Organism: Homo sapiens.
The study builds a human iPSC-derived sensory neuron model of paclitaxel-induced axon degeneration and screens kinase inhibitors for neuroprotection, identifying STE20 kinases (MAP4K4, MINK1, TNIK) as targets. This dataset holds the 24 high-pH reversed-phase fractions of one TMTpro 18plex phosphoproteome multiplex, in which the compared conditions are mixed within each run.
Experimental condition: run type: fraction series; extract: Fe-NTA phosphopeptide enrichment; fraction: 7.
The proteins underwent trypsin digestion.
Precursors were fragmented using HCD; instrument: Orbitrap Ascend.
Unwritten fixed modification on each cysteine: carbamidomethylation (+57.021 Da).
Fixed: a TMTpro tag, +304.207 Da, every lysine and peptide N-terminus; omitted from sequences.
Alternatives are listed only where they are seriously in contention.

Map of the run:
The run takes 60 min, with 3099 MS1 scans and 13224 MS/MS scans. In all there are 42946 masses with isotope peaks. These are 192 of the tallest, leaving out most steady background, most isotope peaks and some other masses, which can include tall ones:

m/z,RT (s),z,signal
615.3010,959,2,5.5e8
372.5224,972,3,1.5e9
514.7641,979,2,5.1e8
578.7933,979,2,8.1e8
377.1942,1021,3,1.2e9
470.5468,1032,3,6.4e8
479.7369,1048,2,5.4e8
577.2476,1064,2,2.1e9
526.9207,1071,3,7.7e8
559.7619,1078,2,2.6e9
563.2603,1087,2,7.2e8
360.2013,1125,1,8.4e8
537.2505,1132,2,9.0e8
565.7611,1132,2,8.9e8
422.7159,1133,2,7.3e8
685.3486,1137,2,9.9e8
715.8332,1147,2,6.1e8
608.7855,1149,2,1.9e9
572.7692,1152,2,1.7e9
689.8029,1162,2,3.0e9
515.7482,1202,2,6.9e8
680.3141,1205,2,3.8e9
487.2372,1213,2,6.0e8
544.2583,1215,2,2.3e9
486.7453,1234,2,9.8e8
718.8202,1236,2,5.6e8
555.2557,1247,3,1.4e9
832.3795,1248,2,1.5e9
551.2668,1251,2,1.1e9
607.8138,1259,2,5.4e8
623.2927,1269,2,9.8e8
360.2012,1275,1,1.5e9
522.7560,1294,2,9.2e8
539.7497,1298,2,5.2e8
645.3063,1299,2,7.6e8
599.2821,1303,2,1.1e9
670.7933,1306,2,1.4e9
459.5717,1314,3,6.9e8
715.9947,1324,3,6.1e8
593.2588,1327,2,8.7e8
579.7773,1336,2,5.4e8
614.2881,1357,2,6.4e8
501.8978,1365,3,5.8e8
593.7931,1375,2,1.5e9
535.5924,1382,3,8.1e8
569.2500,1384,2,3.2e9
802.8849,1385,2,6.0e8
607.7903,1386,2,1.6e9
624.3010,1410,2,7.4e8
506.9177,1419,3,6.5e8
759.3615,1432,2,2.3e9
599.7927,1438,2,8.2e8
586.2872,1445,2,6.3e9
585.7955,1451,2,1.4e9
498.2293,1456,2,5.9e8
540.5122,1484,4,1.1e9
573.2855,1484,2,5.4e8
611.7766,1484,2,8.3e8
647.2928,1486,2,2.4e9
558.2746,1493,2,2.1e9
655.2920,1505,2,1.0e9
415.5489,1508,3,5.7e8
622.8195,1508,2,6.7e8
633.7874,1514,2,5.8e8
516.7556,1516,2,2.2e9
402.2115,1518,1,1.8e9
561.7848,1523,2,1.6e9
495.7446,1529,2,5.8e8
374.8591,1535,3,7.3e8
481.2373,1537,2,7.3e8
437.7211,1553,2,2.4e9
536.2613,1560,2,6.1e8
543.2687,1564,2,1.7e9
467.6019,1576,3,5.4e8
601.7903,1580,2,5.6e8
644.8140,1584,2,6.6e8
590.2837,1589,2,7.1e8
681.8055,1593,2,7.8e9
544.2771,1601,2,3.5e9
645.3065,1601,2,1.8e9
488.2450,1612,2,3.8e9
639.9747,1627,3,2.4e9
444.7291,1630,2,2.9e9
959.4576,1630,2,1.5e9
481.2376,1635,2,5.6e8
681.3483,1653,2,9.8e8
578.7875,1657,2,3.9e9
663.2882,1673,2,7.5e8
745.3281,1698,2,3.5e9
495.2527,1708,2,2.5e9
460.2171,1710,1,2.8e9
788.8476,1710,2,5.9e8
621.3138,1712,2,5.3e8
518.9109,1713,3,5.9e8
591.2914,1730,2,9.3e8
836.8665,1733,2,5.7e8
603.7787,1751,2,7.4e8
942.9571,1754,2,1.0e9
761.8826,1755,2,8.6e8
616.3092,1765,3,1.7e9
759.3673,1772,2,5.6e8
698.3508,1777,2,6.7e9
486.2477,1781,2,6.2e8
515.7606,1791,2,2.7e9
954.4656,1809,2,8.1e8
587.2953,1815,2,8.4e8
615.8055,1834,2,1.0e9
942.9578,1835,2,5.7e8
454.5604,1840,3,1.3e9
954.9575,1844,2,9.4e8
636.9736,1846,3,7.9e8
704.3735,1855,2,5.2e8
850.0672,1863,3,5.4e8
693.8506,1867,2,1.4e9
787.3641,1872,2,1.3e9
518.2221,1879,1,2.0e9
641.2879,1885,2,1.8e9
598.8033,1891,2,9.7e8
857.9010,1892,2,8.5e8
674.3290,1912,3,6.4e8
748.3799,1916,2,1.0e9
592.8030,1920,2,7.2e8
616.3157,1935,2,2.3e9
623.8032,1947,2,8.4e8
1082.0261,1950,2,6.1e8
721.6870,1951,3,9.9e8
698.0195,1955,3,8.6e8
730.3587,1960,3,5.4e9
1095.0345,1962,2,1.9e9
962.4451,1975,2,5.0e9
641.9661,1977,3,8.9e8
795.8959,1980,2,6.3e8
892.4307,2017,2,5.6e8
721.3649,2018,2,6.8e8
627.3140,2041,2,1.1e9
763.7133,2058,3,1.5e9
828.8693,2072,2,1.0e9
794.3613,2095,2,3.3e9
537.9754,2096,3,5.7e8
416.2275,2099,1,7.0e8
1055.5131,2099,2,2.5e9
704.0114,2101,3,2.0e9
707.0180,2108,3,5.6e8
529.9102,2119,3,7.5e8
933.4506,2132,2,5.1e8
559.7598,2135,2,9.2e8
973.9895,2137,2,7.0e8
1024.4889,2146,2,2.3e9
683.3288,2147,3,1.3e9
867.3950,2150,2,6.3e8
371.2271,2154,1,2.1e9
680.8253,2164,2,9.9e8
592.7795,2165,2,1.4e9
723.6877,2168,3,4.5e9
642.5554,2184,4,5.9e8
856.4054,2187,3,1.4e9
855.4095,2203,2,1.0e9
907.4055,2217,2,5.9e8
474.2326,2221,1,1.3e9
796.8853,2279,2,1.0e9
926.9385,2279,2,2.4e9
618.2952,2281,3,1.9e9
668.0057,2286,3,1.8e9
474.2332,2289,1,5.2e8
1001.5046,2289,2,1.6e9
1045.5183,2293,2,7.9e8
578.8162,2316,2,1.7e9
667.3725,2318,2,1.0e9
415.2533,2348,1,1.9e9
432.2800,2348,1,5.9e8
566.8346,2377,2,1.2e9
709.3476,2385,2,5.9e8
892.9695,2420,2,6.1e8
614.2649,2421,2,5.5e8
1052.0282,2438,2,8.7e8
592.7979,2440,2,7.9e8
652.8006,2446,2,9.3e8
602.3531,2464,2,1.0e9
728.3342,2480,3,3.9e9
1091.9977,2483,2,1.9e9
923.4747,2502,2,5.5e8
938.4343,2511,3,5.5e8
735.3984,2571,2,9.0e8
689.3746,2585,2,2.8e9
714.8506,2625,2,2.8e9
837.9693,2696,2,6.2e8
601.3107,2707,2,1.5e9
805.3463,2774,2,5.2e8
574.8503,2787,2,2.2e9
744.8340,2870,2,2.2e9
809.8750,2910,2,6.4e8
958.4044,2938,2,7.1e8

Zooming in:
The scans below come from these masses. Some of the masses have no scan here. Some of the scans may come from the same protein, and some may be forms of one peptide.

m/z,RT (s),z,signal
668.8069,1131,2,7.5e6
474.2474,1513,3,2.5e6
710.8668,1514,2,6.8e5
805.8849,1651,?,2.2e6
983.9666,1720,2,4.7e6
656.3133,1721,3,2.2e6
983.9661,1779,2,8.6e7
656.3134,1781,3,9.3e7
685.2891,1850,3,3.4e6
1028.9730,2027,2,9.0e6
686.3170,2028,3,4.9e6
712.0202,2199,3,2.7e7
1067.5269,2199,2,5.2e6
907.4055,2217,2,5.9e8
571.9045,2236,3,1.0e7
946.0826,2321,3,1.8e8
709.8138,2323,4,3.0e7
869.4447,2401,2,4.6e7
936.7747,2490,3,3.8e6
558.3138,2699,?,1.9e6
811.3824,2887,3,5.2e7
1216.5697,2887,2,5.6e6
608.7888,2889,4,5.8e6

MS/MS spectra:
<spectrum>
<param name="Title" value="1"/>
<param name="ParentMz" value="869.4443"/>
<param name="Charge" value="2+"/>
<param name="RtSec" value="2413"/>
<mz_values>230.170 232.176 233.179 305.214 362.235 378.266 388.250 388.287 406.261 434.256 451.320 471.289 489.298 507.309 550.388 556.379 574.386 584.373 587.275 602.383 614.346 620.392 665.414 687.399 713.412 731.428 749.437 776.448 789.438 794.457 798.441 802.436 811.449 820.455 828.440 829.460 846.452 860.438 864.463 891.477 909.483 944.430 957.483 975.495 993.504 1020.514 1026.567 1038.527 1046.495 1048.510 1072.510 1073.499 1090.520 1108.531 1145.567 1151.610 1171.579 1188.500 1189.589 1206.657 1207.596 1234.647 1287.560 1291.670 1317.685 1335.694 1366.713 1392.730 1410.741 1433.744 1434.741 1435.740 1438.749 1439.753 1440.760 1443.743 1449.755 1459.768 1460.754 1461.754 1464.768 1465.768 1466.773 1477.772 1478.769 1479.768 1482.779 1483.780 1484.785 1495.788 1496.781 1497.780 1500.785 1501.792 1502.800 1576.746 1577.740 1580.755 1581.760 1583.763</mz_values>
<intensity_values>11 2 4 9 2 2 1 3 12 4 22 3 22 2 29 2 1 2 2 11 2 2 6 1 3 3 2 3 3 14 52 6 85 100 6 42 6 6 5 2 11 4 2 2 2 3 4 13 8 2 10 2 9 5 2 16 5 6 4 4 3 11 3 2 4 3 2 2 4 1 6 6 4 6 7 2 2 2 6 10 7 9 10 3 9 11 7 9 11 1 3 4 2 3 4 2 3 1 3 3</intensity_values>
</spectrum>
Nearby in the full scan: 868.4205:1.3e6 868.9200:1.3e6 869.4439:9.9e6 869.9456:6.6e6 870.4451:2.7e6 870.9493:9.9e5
Labelled peaks: y1 +K 451.320; y2 +V 550.388; y3 +D 665.414; y4 +E 794.457; b1 +E 434.256; b5 944.430; b7 +ED 1188.500; b8 +V 1287.560; y4-H2O 776.448; y5-NH3 864.463; y8-H3PO4 1206.657; b5-H3PO4 846.452; b6-H3PO4 975.495; b7-H3PO4 1090.520; b8-H3PO4 1189.589; a1 406.261; prec-H3PO4++ 820.455; prec-H2O++ 860.438; whole tag 305.214
Interpretation: EET[+79.9663]LSEDVK
Estimated confidence: 0.55
Lower-ranked matches: EETLS[+79.9663]EDVK (0.15)
The doubt is over which residue is modified.
Source protein: Ankyrin-2 (ANK2, Q01484), if the peptide is right

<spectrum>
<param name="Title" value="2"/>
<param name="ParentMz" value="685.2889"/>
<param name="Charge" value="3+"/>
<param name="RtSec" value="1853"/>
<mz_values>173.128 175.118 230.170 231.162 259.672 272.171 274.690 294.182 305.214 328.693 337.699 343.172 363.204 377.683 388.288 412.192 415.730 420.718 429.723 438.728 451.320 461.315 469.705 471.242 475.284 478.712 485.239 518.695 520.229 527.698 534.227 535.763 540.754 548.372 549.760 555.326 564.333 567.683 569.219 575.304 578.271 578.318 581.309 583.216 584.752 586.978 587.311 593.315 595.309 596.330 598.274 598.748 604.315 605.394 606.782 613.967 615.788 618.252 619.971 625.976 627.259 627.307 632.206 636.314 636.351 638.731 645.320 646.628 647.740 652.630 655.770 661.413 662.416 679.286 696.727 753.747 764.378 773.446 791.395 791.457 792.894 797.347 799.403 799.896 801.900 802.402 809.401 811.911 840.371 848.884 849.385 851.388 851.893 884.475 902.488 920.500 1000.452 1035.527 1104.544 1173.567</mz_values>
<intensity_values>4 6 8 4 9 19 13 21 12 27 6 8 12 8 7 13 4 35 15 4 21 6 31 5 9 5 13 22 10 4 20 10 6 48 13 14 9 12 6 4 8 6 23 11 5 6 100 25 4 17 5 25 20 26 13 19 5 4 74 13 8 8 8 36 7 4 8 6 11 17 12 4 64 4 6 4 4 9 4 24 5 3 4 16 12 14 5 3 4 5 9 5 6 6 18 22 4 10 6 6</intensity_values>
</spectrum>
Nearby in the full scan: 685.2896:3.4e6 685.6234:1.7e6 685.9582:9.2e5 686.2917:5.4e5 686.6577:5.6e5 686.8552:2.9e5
Labelled peaks: y1 +K 451.320; y2 +P 548.372; y2++ 274.690; y3 +G 605.394; y4 +G 662.416; y5 +E 791.457; y6 +E 920.500; y7 +D 1035.527; b1 +R 461.315; b1++ 231.162; b2++ +G 259.672; b3++ +S[+79.9663] 343.172; b6++ +S[+79.9663]S[+79.9663]D 567.683; b7++ +E 632.206; b8++ +E 696.727; b10++ +GG 753.747; y5-H2O 773.446; y6-H2O 902.488; y8-H3PO4 1104.544; b3-H3PO4++ 294.182; b4-H3PO4++ 377.683; b6-H3PO4++ 518.695; b7-H3PO4++ 583.216; b8-H3PO4++ 647.740; prec-H3PO4+++ 652.630; prec-H2O+++ 679.286; whole tag 305.214
Interpretation: RGS[+79.9663]S[+79.9663]S[+79.9663]DEEGGPK
Estimated confidence: 0.99
Source protein: A-kinase anchor protein 12 (AKAP12, Q02952)

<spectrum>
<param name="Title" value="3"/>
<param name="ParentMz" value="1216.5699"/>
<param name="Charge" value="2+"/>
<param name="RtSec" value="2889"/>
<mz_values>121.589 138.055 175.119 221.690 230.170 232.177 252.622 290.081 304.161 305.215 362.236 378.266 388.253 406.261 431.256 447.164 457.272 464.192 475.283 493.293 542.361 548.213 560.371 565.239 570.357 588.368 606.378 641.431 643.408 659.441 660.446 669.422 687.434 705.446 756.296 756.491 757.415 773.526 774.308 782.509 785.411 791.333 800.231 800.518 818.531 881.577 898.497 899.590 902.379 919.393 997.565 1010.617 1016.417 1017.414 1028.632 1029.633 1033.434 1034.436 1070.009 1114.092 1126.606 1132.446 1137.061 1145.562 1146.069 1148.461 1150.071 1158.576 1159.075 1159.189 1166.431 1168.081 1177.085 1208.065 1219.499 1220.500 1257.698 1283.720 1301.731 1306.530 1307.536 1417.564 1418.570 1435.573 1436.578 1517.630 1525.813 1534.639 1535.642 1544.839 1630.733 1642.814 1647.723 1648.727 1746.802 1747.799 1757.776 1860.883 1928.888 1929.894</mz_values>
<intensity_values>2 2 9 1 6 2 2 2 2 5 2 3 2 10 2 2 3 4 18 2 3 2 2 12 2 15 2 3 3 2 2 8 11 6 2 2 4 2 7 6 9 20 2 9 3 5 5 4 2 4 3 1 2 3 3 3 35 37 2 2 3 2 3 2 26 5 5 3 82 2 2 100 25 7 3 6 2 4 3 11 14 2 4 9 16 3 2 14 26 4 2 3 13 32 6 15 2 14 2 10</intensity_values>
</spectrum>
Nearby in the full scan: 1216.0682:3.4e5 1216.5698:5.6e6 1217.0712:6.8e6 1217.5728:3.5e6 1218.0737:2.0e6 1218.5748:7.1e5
Labelled peaks: y1 +R 175.119; y2 +E 304.161; y3 +C 464.192; y4 +T 565.239; y6 +PE 791.333; y7 +Q 919.393; y8 +N 1033.434; y9 +D 1148.461; y10 +A 1219.499; y11 +S 1306.530; y12 +E 1435.573; y13 +V 1534.639; y14 +I 1647.723; y15 +V 1746.802; b1 +T 406.261; b4 +S[+79.9663]LV 785.411; b5 +I 898.497; b6 +V 997.565; b7 +E 1126.606; y3-NH3 447.164; y4-NH3 548.213; y6-NH3 774.308; y8-NH3 1016.417; y12-H2O 1417.564; y17-H3PO4 1928.888; b2-H3PO4 475.283; b3-H3PO4 588.368; b4-H3PO4 687.434; b5-H3PO4 800.518; b6-H3PO4 899.590; b7-H3PO4 1028.632; b10-H3PO4 1301.731; a1 378.266; a4 757.415; prec-NH3++ 1208.065; whole tag 305.215; b7-H3PO4 13C 1029.633; y8 13C 1034.436; y11 13C 1307.536; y12 13C 1436.578
Interpretation: TS[+79.9663]LVIVESADNQPETCER
Estimated confidence: 0.98
Source protein: Ankyrin-2 (ANK2, Q01484)

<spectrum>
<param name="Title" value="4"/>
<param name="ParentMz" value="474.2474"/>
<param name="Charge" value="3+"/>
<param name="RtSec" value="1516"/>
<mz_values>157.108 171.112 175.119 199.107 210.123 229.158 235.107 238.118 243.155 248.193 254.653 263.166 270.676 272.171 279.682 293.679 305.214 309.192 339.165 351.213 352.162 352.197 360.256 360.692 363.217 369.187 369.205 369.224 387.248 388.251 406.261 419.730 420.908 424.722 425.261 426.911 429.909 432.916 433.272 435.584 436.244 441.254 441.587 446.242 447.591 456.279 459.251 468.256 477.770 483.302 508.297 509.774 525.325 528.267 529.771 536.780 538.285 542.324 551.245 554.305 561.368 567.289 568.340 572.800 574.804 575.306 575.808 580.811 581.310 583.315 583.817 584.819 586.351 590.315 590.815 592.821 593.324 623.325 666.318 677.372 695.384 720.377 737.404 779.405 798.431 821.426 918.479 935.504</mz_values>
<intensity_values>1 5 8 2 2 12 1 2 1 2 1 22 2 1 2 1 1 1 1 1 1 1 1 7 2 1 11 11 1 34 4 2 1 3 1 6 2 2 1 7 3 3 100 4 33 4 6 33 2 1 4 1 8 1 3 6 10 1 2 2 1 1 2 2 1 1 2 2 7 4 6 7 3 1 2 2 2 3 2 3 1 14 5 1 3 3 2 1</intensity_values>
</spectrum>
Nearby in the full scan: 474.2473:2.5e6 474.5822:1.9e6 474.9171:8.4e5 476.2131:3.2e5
Labelled peaks: y1 +R 175.119; y2 +P 272.171; y3 +P 369.224; y4 +R 525.325; y4++ 263.166; y6 +PD 737.404; y6++ 369.205; y7++ +T 419.730; y8 +P 935.504; y8++ 468.256; y1-H2O 157.108; y3-H2O 351.213; y3-NH3 352.197; y4-NH3 508.297; y4-NH3++ 254.653; y5-NH3 623.325; y6-NH3 720.377; y6-NH3++ 360.692; y7-NH3 821.426; y8-NH3 918.479; y8-H2O++ 459.251; b3-H3PO4 586.351; b3-H2O 666.318; b5-H3PO4 798.431; b6-H3PO4++ 477.770; prec-H3PO4+++ 441.587; int(PT-CO) 171.112; int(PT) 199.107; int(PDR) 369.187; int(PTPDR) 567.289; whole tag 305.214
Interpretation: T[+79.9663]PTPDRPPR
Estimated confidence: 0.99
Source protein: DNA damage-inducible transcript 4 protein (DDIT4, Q9NX09)

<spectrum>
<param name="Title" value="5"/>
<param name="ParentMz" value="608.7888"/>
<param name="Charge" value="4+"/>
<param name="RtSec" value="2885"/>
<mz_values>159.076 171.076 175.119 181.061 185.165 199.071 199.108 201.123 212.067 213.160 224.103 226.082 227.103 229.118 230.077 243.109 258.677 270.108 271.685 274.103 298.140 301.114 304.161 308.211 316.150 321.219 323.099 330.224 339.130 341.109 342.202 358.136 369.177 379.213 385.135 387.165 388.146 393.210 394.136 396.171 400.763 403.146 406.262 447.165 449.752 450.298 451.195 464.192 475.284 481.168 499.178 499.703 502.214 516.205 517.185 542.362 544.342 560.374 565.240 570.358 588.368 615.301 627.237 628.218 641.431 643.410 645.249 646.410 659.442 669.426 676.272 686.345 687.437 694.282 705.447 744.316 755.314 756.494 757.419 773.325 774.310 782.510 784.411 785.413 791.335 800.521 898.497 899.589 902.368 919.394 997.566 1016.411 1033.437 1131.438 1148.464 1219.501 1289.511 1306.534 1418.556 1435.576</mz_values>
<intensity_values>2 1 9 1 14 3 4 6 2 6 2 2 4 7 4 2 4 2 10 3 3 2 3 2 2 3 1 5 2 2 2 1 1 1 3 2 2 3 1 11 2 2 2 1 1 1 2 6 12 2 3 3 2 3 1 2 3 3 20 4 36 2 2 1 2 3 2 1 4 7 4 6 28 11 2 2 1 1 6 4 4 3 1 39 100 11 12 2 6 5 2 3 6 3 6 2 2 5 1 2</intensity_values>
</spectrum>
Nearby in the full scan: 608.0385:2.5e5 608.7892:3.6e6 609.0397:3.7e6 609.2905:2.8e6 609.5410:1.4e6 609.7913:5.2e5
The same neutral mass as scan 3, in a different charge state and at about the same time. The peaks in common include that scan's y4, y6, y7, y8, y9, y10, y11 and y12.
Labelled peaks: y1 +R 175.119; y2 +E 304.161; y3 +C 464.192; y4 +T 565.240; y5 +E 694.282; y6 +P 791.335; y6++ 396.171; y7 +Q 919.394; y8 +N 1033.437; y9 +D 1148.464; y10 +A 1219.501; y11 +S 1306.534; y12 +E 1435.576; b1 +T 406.262; b3 +S[+79.9663]L 686.345; b4 +V 785.413; b5 +I 898.497; b6 +V 997.566; y3-NH3 447.165; y5-H2O 676.272; y5-NH3++ 339.130; y6-H2O 773.325; y6-NH3 774.310; y6-H2O++ 387.165; y7-NH3 902.368; y7-H2O++ 451.195; y8-NH3 1016.411; y9-NH3 1131.438; y11-NH3 1289.511; y12-NH3 1418.556; b2-H3PO4 475.284; b3-H3PO4 588.368; b4-H3PO4 687.437; b5-H3PO4 800.521; b6-H3PO4 899.589; a4 757.419; int(SA) 159.076; int(LV-CO) 185.165; int(PE-CO) 199.108; int(VE-CO) 201.123; int(LV) 213.160; int(PE) 227.103; int(VE) 229.118; int(DN) 230.077; int(NQ) 243.109; int(SAD) 274.103; int(VES-H2O) 298.140; int(ADN) 301.114; int(VES) 316.150; int(IVE) 342.202; int(DNQ) 358.136; int(SADN) 388.146; int(ESAD) 403.146
Interpretation: TS[+79.9663]LVIVESADNQPETCER
Estimated confidence: 0.98
Source protein: Ankyrin-2 (ANK2, Q01484)

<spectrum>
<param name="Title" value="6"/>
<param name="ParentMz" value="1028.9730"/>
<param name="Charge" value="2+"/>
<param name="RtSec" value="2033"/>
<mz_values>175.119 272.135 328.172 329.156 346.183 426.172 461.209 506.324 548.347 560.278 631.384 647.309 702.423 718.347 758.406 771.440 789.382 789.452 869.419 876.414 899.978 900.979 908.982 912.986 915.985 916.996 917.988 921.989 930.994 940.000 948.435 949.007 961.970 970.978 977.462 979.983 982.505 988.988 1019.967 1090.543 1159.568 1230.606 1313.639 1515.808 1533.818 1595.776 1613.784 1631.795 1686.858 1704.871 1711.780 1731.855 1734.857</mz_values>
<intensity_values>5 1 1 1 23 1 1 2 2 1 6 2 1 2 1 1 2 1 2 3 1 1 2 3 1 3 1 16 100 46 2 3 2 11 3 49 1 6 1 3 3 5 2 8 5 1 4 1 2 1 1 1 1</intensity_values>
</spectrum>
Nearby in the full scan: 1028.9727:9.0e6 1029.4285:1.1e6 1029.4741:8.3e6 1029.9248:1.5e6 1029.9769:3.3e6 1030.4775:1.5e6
Labelled peaks: y1 +R 175.119; y3 +GN 346.183; y4 +D 461.209; y5 +V 560.278; y6 +S 647.309; y7 +A 718.347; y8 +A 789.382; y9 +S 876.414; y10 +T 977.462; y11 +L 1090.543; b2 +SR 548.347; y2-NH3 272.135; y3-H2O 328.172; y3-NH3 329.156; y12-H3PO4 1159.568; y13-H3PO4 1230.606; b3-H3PO4 631.384; b4-H3PO4 702.423; b5-H3PO4 869.419; b6-H3PO4 982.505; b13-H3PO4 1613.784; prec-H3PO4++ 979.983; prec-H2O++ 1019.967
Interpretation: SRT[+79.9663]AS[+79.9663]LTSAASVDGNR
Estimated confidence: 0.85
Lower-ranked matches: S[+79.9663]RTAS[+79.9663]LTSAASVDGNR (0.15)
The doubt is over which residue is modified.
Source protein: Protein NDRG2 (NDRG2, Q9UN36)

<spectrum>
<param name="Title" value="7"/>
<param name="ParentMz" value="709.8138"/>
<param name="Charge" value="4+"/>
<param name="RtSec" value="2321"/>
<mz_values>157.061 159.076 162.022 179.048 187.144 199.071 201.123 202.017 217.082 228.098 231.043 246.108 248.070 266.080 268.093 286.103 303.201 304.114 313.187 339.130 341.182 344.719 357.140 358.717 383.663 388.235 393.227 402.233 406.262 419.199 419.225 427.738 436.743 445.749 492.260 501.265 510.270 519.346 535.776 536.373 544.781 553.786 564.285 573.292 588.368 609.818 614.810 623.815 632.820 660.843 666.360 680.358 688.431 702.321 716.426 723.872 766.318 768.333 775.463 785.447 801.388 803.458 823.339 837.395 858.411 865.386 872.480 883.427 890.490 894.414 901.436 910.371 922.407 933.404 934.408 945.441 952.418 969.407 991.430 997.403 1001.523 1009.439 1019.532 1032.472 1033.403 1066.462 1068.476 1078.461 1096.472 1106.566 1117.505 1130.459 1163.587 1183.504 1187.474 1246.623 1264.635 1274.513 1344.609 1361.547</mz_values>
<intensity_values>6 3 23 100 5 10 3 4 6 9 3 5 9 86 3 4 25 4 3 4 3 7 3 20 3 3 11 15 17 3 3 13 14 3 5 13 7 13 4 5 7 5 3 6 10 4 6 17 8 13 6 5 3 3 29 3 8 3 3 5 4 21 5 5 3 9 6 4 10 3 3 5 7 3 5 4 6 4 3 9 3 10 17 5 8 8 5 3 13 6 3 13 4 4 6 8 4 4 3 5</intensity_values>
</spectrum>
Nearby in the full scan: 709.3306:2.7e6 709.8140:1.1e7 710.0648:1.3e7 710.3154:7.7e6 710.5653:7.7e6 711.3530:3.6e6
Labelled peaks: y1 +C 179.048; y2 +S 266.080; y9 1033.403; y10 +P 1130.459; y11 +G 1187.474; y12 +S 1274.513; y13 +S 1361.547; b1 +T 406.262; b2 +L 519.346; b5 +S[+79.9663]QS 901.436; b7 +SE 1117.505; y2-H2O 248.070; y9-CH4SO 969.407; y10-CH4SO 1066.462; b3-H3PO4 588.368; b4-H3PO4 716.426; b5-H3PO4 803.458; b5-H2O 883.427; b6-H3PO4 890.490; b7-H3PO4 1019.532; b8-H3PO4 1106.566; b9-H3PO4 1163.587; b10-H3PO4 1264.635; b10-H2O 1344.609; int(GT) 159.076; int(SE-H2O) 199.071; int(LS) 201.123; int(SE) 217.082; int(SGT-H2O) 228.098; int(SGT) 246.108; int(SSE-H2O) 286.103; int(SSE) 304.114
Interpretation: TLS[+79.9663]QSSESGTLSSGPPGHTM[+15.9949]EVSC
Estimated confidence: 0.98
Source protein: Protein NDRG2 (NDRG2, Q9UN36)

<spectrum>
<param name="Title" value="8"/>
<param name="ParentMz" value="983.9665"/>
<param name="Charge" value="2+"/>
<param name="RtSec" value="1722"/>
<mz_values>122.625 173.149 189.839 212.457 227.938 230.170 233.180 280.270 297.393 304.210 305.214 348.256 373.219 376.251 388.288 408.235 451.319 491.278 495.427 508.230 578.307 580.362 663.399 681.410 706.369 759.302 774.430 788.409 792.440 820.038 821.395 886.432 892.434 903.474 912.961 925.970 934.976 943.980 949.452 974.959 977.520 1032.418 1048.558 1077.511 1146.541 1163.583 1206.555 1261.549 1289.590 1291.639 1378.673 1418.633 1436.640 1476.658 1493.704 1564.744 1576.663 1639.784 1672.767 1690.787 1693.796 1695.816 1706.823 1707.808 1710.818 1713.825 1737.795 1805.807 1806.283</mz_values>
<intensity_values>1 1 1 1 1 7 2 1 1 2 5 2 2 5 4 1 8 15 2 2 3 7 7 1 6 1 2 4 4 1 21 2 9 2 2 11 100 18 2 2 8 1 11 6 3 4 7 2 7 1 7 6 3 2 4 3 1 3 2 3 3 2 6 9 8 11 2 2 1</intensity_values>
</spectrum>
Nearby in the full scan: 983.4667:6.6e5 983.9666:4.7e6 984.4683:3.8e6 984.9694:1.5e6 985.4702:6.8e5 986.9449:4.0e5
Labelled peaks: y1 +K 451.319; y2 +E 580.362; y7 1146.541; y10 +SQD 1476.658; b1 +A 376.251; b2 +D 491.278; b3 +S 578.307; b4 +Q 706.369; b5 +D 821.395; b6 +A 892.434; b7 +G 949.452; b8 +Q 1077.511; b9 +E 1206.555; y3-H3PO4 663.399; y4-H3PO4 792.440; y6-H3PO4 977.520; y7-H3PO4 1048.558; y8-H3PO4 1163.583; y9-H3PO4 1291.639; y10-H3PO4 1378.673; y11-H3PO4 1493.704; b10-H3PO4 1289.590; b11-H3PO4 1418.633; a1 348.256; prec-H3PO4++ 934.976; prec-H2O++ 974.959; whole tag 305.214
Interpretation: ADSQDAGQET[+79.9663]EK
Estimated confidence: 0.99
Source protein: A-kinase anchor protein 12 (AKAP12, Q02952)

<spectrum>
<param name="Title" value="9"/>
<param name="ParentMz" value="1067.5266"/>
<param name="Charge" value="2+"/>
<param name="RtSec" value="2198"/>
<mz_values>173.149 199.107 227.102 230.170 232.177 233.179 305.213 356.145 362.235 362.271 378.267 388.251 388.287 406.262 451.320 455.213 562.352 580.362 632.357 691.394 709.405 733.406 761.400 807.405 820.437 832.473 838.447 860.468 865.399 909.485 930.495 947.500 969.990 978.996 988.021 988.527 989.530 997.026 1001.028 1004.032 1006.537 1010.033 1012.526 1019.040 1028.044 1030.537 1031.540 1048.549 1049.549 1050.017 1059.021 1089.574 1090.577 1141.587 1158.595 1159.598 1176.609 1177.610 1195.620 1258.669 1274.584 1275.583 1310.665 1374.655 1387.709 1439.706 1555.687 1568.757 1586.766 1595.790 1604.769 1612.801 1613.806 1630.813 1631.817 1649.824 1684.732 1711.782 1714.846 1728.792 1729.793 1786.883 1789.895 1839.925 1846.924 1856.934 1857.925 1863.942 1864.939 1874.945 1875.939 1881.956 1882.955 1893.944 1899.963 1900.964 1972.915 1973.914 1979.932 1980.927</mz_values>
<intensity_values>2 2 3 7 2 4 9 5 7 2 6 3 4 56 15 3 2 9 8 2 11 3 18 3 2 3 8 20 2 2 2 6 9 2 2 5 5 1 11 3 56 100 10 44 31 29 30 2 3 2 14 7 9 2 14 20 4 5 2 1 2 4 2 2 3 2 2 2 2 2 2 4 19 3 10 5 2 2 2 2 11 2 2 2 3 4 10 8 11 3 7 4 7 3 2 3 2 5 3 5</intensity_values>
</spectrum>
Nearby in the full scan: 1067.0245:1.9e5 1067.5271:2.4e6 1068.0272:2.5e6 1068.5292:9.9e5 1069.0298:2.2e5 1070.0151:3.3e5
Labelled peaks: y1 +K 451.320; y2 +E 580.362; y3 +E 709.405; y4 +E 838.447; y5 +A 909.485; y6 +P 1006.537; y8 +ST[+79.9663] 1274.584; y12 1728.792; b1 +T 406.262; b3 +PE 632.357; b4 +E 761.400; b5 +V 860.468; b6 +S 947.500; y2-H2O 562.352; y3-H2O 691.394; y4-H2O 820.437; y6-H2O 988.527; y7-H3PO4 1089.574; y8-H3PO4 1176.609; y12-H3PO4 1630.813; b7-H3PO4 1030.537; a1 378.267; a4 733.406; a5 832.473; prec-NH3++ 1059.021; int(PEE) 356.145; int(PEEV) 455.213; whole tag 305.213; y6-H2O 13C 989.530; b7-H3PO4 13C 1031.540; y7-H3PO4 13C 1090.577; y8-H3PO4 13C 1177.610
Interpretation: TPEEVST[+79.9663]PAEEEK
Estimated confidence: 0.99
Source protein: Ankyrin-2 (ANK2, Q01484)

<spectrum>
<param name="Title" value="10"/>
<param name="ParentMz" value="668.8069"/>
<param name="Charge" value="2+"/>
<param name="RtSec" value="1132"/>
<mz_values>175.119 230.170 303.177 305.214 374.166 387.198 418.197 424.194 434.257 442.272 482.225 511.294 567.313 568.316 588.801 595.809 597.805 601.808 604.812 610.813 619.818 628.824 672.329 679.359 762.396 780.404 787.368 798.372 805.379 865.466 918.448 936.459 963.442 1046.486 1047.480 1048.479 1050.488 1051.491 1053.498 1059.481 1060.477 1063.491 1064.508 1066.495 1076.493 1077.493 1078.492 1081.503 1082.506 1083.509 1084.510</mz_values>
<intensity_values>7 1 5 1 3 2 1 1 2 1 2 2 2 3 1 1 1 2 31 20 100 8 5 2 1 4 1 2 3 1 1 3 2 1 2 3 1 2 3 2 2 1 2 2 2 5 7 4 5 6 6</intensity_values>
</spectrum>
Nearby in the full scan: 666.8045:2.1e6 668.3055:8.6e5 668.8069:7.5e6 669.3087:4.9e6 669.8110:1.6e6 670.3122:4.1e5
Labelled peaks: y1 +R 175.119; y2 +Q 303.177; b1 +E 434.257; b4 +SSA 679.359; b5 +T 780.404; y8-H3PO4 805.379; b5-H2O 762.396; b7-H3PO4 936.459; b8-H3PO4 1064.508; prec-H3PO4++ 619.818; whole tag 305.214
Interpretation: ESSATSS[+79.9663]QR
Estimated confidence: 0.70
Lower-ranked matches: ESSATS[+79.9663]SQR (0.25)
The doubt is over which residue is modified.
Source protein: Protein PRRC2B (PRRC2B, Q5JSZ5)

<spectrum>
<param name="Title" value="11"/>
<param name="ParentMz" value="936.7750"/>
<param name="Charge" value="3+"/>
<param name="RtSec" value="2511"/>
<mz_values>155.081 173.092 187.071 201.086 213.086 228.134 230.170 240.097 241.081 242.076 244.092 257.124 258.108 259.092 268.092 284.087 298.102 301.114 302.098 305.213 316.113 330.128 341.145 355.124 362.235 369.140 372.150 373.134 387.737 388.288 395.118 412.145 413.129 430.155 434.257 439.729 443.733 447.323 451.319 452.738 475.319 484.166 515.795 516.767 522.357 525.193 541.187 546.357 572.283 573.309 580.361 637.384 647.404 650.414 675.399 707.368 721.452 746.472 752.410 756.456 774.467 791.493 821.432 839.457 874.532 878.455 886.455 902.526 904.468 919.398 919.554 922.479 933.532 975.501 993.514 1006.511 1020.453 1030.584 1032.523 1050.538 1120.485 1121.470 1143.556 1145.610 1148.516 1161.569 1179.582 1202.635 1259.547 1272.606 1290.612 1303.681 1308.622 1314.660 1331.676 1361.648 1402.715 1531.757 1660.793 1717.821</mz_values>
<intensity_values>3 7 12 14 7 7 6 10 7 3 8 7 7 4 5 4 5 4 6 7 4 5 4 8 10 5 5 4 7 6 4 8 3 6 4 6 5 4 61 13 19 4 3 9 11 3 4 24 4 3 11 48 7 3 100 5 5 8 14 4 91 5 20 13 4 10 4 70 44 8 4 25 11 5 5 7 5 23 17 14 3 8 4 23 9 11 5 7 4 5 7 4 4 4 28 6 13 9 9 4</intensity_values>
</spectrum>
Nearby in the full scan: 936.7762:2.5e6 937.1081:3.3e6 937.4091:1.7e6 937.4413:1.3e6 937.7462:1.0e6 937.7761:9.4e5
Labelled peaks: y1 +K 451.319; y2 +E 580.361; y3 +G 637.384; y4 +D 752.410; y6 +TS[+79.9663] 1020.453; y8 +GA 1148.516; b1 +G 362.235; b2 +L 475.319; b3 +A 546.357; b4 +E 675.399; b5 +V 774.467; b6 +Q 902.526; b7 +Q 1030.584; b8 +D 1145.610; b9 +G 1202.635; b10 +E 1331.676; b11 +A 1402.715; b12 +E 1531.757; b13 +E 1660.793; b14 +G 1717.821; y5-H3PO4 821.432; y6-H3PO4 922.479; y7-H3PO4 993.514; y8-H3PO4 1050.538; y9-H3PO4 1179.582; y9-H2O 1259.547; y10-H3PO4 1308.622; b5-H2O 756.456; b10-NH3 1314.660; a2 447.323; a4 647.404; a5 746.472; a6 874.532; a10 1303.681; int(AT-H2O) 155.081; int(AT) 173.092; int(GE) 187.071; int(AE) 201.086; int(VQ) 228.134; int(GEA-H2O) 240.097; int(EE-H2O) 241.081; int(QD) 244.092; int(QQ) 257.124; int(GEA) 258.108; int(EE) 259.092; int(DGE-H2O) 284.087; int(EEG-H2O) 298.102; int(QDG) 301.114; int(DGE) 302.098; int(EEG) 316.113; int(EAE) 330.128; int(QQD) 372.150; int(DGEA) 373.134; int(QDGE) 430.155; whole tag 305.213
Interpretation: GLAEVQQDGEAEEGATS[+79.9663]DGEK
Estimated confidence: 0.80
Lower-ranked matches: GLAEVQQDGEAEEGAT[+79.9663]SDGEK (0.15)
The doubt is over which residue is modified.
Source protein: A-kinase anchor protein 12 (AKAP12, Q02952)

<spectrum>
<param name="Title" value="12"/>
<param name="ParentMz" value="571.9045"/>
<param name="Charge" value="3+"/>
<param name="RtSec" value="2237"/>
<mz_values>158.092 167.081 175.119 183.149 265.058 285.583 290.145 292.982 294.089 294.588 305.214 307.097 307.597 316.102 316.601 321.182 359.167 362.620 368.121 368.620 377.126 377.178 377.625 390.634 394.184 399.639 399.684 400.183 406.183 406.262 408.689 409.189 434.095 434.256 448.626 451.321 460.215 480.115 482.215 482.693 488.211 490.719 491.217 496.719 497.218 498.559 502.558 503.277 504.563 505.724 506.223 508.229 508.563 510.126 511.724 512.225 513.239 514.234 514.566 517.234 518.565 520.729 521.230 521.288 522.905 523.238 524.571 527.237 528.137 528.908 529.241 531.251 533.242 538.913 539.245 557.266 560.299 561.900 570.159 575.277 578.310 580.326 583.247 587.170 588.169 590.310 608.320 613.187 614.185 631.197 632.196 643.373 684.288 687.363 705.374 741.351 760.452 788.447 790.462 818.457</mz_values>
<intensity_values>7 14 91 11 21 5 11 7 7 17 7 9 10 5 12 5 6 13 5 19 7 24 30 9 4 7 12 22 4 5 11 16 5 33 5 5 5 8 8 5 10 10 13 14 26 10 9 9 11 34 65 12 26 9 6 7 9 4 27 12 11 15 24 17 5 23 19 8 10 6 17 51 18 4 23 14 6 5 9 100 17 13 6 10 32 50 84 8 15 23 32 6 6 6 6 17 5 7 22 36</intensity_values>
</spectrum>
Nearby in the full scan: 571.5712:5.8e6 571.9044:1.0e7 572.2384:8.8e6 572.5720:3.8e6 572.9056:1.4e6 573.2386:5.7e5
Labelled peaks: no ion series assigned
Interpretation: no confident match

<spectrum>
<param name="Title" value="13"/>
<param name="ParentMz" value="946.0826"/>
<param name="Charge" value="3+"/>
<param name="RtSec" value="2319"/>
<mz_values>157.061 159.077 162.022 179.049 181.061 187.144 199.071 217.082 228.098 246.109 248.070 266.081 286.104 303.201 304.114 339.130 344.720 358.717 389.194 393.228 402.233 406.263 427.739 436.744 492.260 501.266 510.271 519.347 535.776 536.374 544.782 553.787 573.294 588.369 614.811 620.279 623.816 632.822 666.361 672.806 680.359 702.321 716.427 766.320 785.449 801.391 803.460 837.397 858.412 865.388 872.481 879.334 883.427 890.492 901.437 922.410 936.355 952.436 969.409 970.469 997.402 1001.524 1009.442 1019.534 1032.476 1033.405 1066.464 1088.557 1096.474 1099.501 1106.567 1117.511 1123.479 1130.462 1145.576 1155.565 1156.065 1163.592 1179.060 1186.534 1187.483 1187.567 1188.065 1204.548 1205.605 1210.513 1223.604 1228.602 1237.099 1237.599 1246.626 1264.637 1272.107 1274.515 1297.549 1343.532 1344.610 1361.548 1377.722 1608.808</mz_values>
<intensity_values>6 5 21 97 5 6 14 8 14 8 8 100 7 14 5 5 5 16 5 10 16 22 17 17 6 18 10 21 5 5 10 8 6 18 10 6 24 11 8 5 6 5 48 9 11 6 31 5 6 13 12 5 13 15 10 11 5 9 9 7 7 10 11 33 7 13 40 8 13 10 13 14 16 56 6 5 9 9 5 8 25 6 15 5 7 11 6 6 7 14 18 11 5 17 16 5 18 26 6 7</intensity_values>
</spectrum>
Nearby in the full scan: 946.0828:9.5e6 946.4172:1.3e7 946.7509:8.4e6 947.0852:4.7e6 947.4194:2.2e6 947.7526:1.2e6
Same neutral mass as scan 7, in a different charge state and at about the same time. The peaks in common include scan 7's b7, y1, y2, y9, y10, y11, y12 and y13.
Labelled peaks: y1 +C 179.049; y2 +S 266.081; y7 879.334; y8 +G 936.355; y9 +P 1033.405; y10 +P 1130.462; y11 +G 1187.483; y12 +S 1274.515; y13 +S 1361.548; b1 +T 406.263; b2 +L 519.347; b5 +S[+79.9663]QS 901.437; b7 +SE 1117.511; b8 +S 1204.548; y2-H2O 248.070; y9-CH4SO 969.409; y10-CH4SO 1066.464; y11-CH4SO 1123.479; y12-CH4SO 1210.513; y13-CH4SO 1297.549; y13-H2O 1343.532; b3-H3PO4 588.369; b4-H3PO4 716.427; b5-H3PO4 803.460; b5-H2O 883.427; b6-H3PO4 890.492; b7-H3PO4 1019.534; b7-H2O 1099.501; b8-H3PO4 1106.567; b8-H2O 1186.534; b9-H3PO4 1163.592; b10-H3PO4 1264.637; b10-H2O 1344.610; b11-H3PO4 1377.722; b14-H3PO4 1608.808; b21-H3PO4++ 1187.567; b22-H3PO4++ 1237.099; int(GT) 159.077; int(SE-H2O) 199.071; int(SE) 217.082; int(SGT-H2O) 228.098; int(SGT) 246.109; int(SSE-H2O) 286.104; int(SSE) 304.114; int(PPGH) 389.194; b21-H3PO4++ 13C 1188.065; b22-H3PO4++ 13C 1237.599
Interpretation: TLS[+79.9663]QSSESGTLSSGPPGHTM[+15.9949]EVSC
Estimated confidence: 0.98
Source protein: Protein NDRG2 (NDRG2, Q9UN36)

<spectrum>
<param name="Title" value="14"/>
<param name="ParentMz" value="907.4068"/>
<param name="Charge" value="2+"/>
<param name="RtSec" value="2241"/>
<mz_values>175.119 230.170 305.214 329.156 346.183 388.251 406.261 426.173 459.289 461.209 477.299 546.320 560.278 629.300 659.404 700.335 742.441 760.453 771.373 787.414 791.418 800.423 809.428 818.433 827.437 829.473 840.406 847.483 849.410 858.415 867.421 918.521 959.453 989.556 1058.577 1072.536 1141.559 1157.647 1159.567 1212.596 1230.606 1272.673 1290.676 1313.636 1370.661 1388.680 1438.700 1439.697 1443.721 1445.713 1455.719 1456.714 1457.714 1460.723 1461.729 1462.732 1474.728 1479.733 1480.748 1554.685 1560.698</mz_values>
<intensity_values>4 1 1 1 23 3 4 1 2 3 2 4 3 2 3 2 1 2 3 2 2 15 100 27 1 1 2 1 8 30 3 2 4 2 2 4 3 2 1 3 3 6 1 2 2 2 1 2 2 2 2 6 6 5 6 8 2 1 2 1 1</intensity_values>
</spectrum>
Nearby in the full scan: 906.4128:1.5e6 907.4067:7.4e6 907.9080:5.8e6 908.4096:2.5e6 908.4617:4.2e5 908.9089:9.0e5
Relative to scan 6, this peptide measures about 243.13 Da lighter. The peaks in common include scan 6's y1, y3, y4 and y5.
Labelled peaks: y1 +R 175.119; y3 +GN 346.183; y4 +D 461.209; y5 +V 560.278; y3-NH3 329.156; y6-H3PO4 629.300; y7-H3PO4 700.335; y8-H3PO4 771.373; y8-H2O++ 426.173; y10-H3PO4 959.453; y11-H3PO4 1072.536; y12-H3PO4 1159.567; y13-H3PO4 1230.606; b2-H3PO4 459.289; b3-H3PO4 546.320; b4-H3PO4 659.404; b5-H3PO4 760.453; b6-H3PO4 847.483; b7-H3PO4 918.521; b8-H3PO4 989.556; b11-H3PO4 1370.661; whole tag 305.214
Interpretation: T[+79.9663]ASLTSAAS[+79.9663]VDGNR
Estimated confidence: 0.50
Lower-ranked matches: TAS[+79.9663]LTSAAS[+79.9663]VDGNR (0.50)
The doubt is over which residue is modified.
Source protein: Protein NDRG2 (NDRG2, Q9UN36)

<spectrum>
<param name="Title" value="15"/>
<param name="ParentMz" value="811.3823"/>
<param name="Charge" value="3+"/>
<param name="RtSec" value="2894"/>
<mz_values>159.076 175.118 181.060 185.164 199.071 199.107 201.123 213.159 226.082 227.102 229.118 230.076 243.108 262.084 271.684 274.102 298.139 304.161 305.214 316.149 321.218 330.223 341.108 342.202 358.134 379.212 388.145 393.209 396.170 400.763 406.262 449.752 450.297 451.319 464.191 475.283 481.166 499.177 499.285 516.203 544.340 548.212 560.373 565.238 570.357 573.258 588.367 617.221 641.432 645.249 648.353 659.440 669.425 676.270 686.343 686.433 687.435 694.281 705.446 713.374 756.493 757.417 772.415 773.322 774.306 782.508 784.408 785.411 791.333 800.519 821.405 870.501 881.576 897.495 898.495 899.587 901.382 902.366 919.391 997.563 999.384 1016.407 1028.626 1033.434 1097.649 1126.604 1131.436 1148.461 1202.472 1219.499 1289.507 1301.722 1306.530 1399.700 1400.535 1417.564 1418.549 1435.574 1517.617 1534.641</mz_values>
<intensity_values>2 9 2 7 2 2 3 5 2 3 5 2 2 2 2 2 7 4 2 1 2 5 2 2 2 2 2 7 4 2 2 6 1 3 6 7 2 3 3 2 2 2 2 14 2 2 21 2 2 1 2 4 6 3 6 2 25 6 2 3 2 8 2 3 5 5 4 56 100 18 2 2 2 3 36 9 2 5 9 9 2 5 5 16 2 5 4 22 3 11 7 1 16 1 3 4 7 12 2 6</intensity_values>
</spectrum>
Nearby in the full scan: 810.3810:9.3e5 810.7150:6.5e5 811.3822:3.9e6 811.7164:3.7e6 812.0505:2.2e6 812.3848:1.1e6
The same neutral mass as scan 3, at another charge and at about the same time. Shared peaks include scan 3's y6, y7, y8, y9, y10, y11, y12 and y13.
Labelled peaks: y1 +R 175.118; y2 +E 304.161; y3 +C 464.191; y4 +T 565.238; y5 +E 694.281; y6 +P 791.333; y6++ 396.170; y7 +Q 919.391; y8 +N 1033.434; y9 +D 1148.461; y10 +A 1219.499; y11 +S 1306.530; y12 +E 1435.574; y13 +V 1534.641; b1 +T 406.262; b2 +S[+79.9663] 573.258; b3 +L 686.343; b4 +V 785.411; b5 +I 898.495; b6 +V 997.563; b7 +E 1126.604; b10 +SAD 1399.700; y4-NH3 548.212; y5-H2O 676.270; y6-H2O 773.322; y6-NH3 774.306; y7-H2O 901.382; y7-NH3 902.366; y8-NH3 1016.407; y9-NH3 1131.436; y10-NH3 1202.472; y11-NH3 1289.507; y11-NH3++ 645.249; y12-H2O 1417.564; y12-NH3 1418.549; y13-NH3 1517.617; b2-H3PO4 475.283; b3-H3PO4 588.367; b4-H3PO4 687.435; b5-H3PO4 800.519; b6-H3PO4 899.587; b7-H3PO4 1028.626; b10-H3PO4 1301.722; a4 757.417; a5 870.501; int(SA) 159.076; int(LV-CO) 185.164; int(PE-CO) 199.107; int(VE-CO) 201.123; int(LV) 213.159; int(PE) 227.102; int(VE) 229.118; int(DN) 230.076; int(NQ) 243.108; int(TC) 262.084; int(SAD) 274.102; int(VES-H2O) 298.139; int(VES) 316.149; int(IVE) 342.202; int(DNQ) 358.134; int(SADN) 388.145; int(PETCE) 617.221; whole tag 305.214
Interpretation: TS[+79.9663]LVIVESADNQPETCER
Estimated confidence: 0.95
Source protein: Ankyrin-2 (ANK2, Q01484)

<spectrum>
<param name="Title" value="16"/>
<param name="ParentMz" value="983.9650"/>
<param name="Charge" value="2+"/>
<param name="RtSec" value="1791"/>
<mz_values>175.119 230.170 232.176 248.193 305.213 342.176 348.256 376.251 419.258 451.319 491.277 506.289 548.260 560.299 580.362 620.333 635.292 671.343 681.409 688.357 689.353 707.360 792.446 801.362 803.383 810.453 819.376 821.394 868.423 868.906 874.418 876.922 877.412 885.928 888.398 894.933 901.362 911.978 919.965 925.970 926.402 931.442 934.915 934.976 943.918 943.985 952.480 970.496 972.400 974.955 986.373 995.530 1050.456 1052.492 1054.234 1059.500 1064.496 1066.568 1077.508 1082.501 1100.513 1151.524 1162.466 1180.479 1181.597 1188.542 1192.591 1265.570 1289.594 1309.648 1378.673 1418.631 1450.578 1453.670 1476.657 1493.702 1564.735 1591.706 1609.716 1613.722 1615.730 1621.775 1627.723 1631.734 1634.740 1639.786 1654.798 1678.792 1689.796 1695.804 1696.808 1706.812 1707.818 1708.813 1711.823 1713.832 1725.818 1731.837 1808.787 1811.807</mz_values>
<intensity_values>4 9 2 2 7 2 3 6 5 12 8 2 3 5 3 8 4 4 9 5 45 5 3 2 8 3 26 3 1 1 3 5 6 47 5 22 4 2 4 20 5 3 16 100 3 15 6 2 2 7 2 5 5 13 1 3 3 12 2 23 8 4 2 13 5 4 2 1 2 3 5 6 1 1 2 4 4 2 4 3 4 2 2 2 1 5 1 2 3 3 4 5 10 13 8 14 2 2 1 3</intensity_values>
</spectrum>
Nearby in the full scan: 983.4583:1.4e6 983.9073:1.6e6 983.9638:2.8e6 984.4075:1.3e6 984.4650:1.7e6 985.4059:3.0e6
The same precursor as scan 8. A modification may sit on another residue here, which would move the fragments between the two sites. Shared peaks include that scan's b1, b2, y1, y2 and y10.
Labelled peaks: y1 +K 451.319; y2 +E 580.362; y3 +T 681.409; y4 +E 810.453; y6 +GQ 995.530; y7 +A 1066.568; y8 +D 1181.597; y9 +Q 1309.648; y10 +S[+79.9663] 1476.657; b1 +A 376.251; b2 +D 491.277; b5 +S[+79.9663]QD 901.362; b6 +A 972.400; y4-H2O 792.446; y10-H3PO4 1378.673; y11-H3PO4 1493.702; b3-H3PO4 560.299; b4-H3PO4 688.357; b5-H3PO4 803.383; b6-H3PO4 874.418; b7-H3PO4 931.442; b8-H3PO4 1059.500; b9-H3PO4 1188.542; b10-H3PO4 1289.594; b11-H3PO4 1418.631; a1 348.256; prec-H3PO4++ 934.976; prec-H2O++ 974.955; whole tag 305.213
Interpretation: ADS[+79.9663]QDAGQETEK
Estimated confidence: 0.99
Source protein: A-kinase anchor protein 12 (AKAP12, Q02952)

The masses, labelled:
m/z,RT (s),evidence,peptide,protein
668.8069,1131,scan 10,ESSATSS[+79.9663]QR (site uncertain),PRRC2B
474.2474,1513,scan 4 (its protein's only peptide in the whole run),T[+79.9663]PTPDRPPR,DDIT4 (rests on one peptide)
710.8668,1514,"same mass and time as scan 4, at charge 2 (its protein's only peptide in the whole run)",T[+79.9663]PTPDRPPR,DDIT4 (rests on one peptide)
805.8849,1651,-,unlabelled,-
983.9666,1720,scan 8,ADSQDAGQET[+79.9663]EK,AKAP12
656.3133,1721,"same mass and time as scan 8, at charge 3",ADSQDAGQET[+79.9663]EK,AKAP12
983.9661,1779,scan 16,ADS[+79.9663]QDAGQETEK,AKAP12
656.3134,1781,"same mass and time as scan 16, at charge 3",ADS[+79.9663]QDAGQETEK,AKAP12
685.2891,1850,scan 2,RGS[+79.9663]S[+79.9663]S[+79.9663]DEEGGPK,AKAP12
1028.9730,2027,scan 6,SRT[+79.9663]AS[+79.9663]LTSAASVDGNR (site uncertain),NDRG2
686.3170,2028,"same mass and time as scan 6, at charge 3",SRT[+79.9663]AS[+79.9663]LTSAASVDGNR (site uncertain),NDRG2
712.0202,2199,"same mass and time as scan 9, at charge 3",TPEEVST[+79.9663]PAEEEK,ANK2
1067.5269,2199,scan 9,TPEEVST[+79.9663]PAEEEK,ANK2
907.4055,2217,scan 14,T[+79.9663]ASLTSAAS[+79.9663]VDGNR (site uncertain),NDRG2
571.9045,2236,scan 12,unlabelled,-
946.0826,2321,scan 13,TLS[+79.9663]QSSESGTLSSGPPGHTM[+15.9949]EVSC,NDRG2
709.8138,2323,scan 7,TLS[+79.9663]QSSESGTLSSGPPGHTM[+15.9949]EVSC,NDRG2
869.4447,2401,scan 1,EET[+79.9663]LSEDVK (uncertain),"ANK2, if the peptide is right"
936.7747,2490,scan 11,GLAEVQQDGEAEEGATS[+79.9663]DGEK (site uncertain),AKAP12
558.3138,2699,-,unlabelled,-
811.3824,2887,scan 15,TS[+79.9663]LVIVESADNQPETCER,ANK2
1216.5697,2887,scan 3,TS[+79.9663]LVIVESADNQPETCER,ANK2
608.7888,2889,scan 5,TS[+79.9663]LVIVESADNQPETCER,ANK2

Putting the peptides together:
- Scans 2, 8, 11 and 16: 3 peptides of A-kinase anchor protein 12 (AKAP12, Q02952). These scans cover residues 582-602, 694-705 and 1585-1596 of its 1782 residues.
- Scans 3, 5, 9 and 15: 2 peptides of Ankyrin-2 (ANK2, Q01484). These scans cover residues 3797-3809 and 3844-3861 of its 3957 residues. Scan 1 may belong here too.
- Scans 6, 7, 13 and 14: 3 peptides of Protein NDRG2 (NDRG2, Q9UN36). These scans cover residues 328-343 and 348-371 of its 371 residues.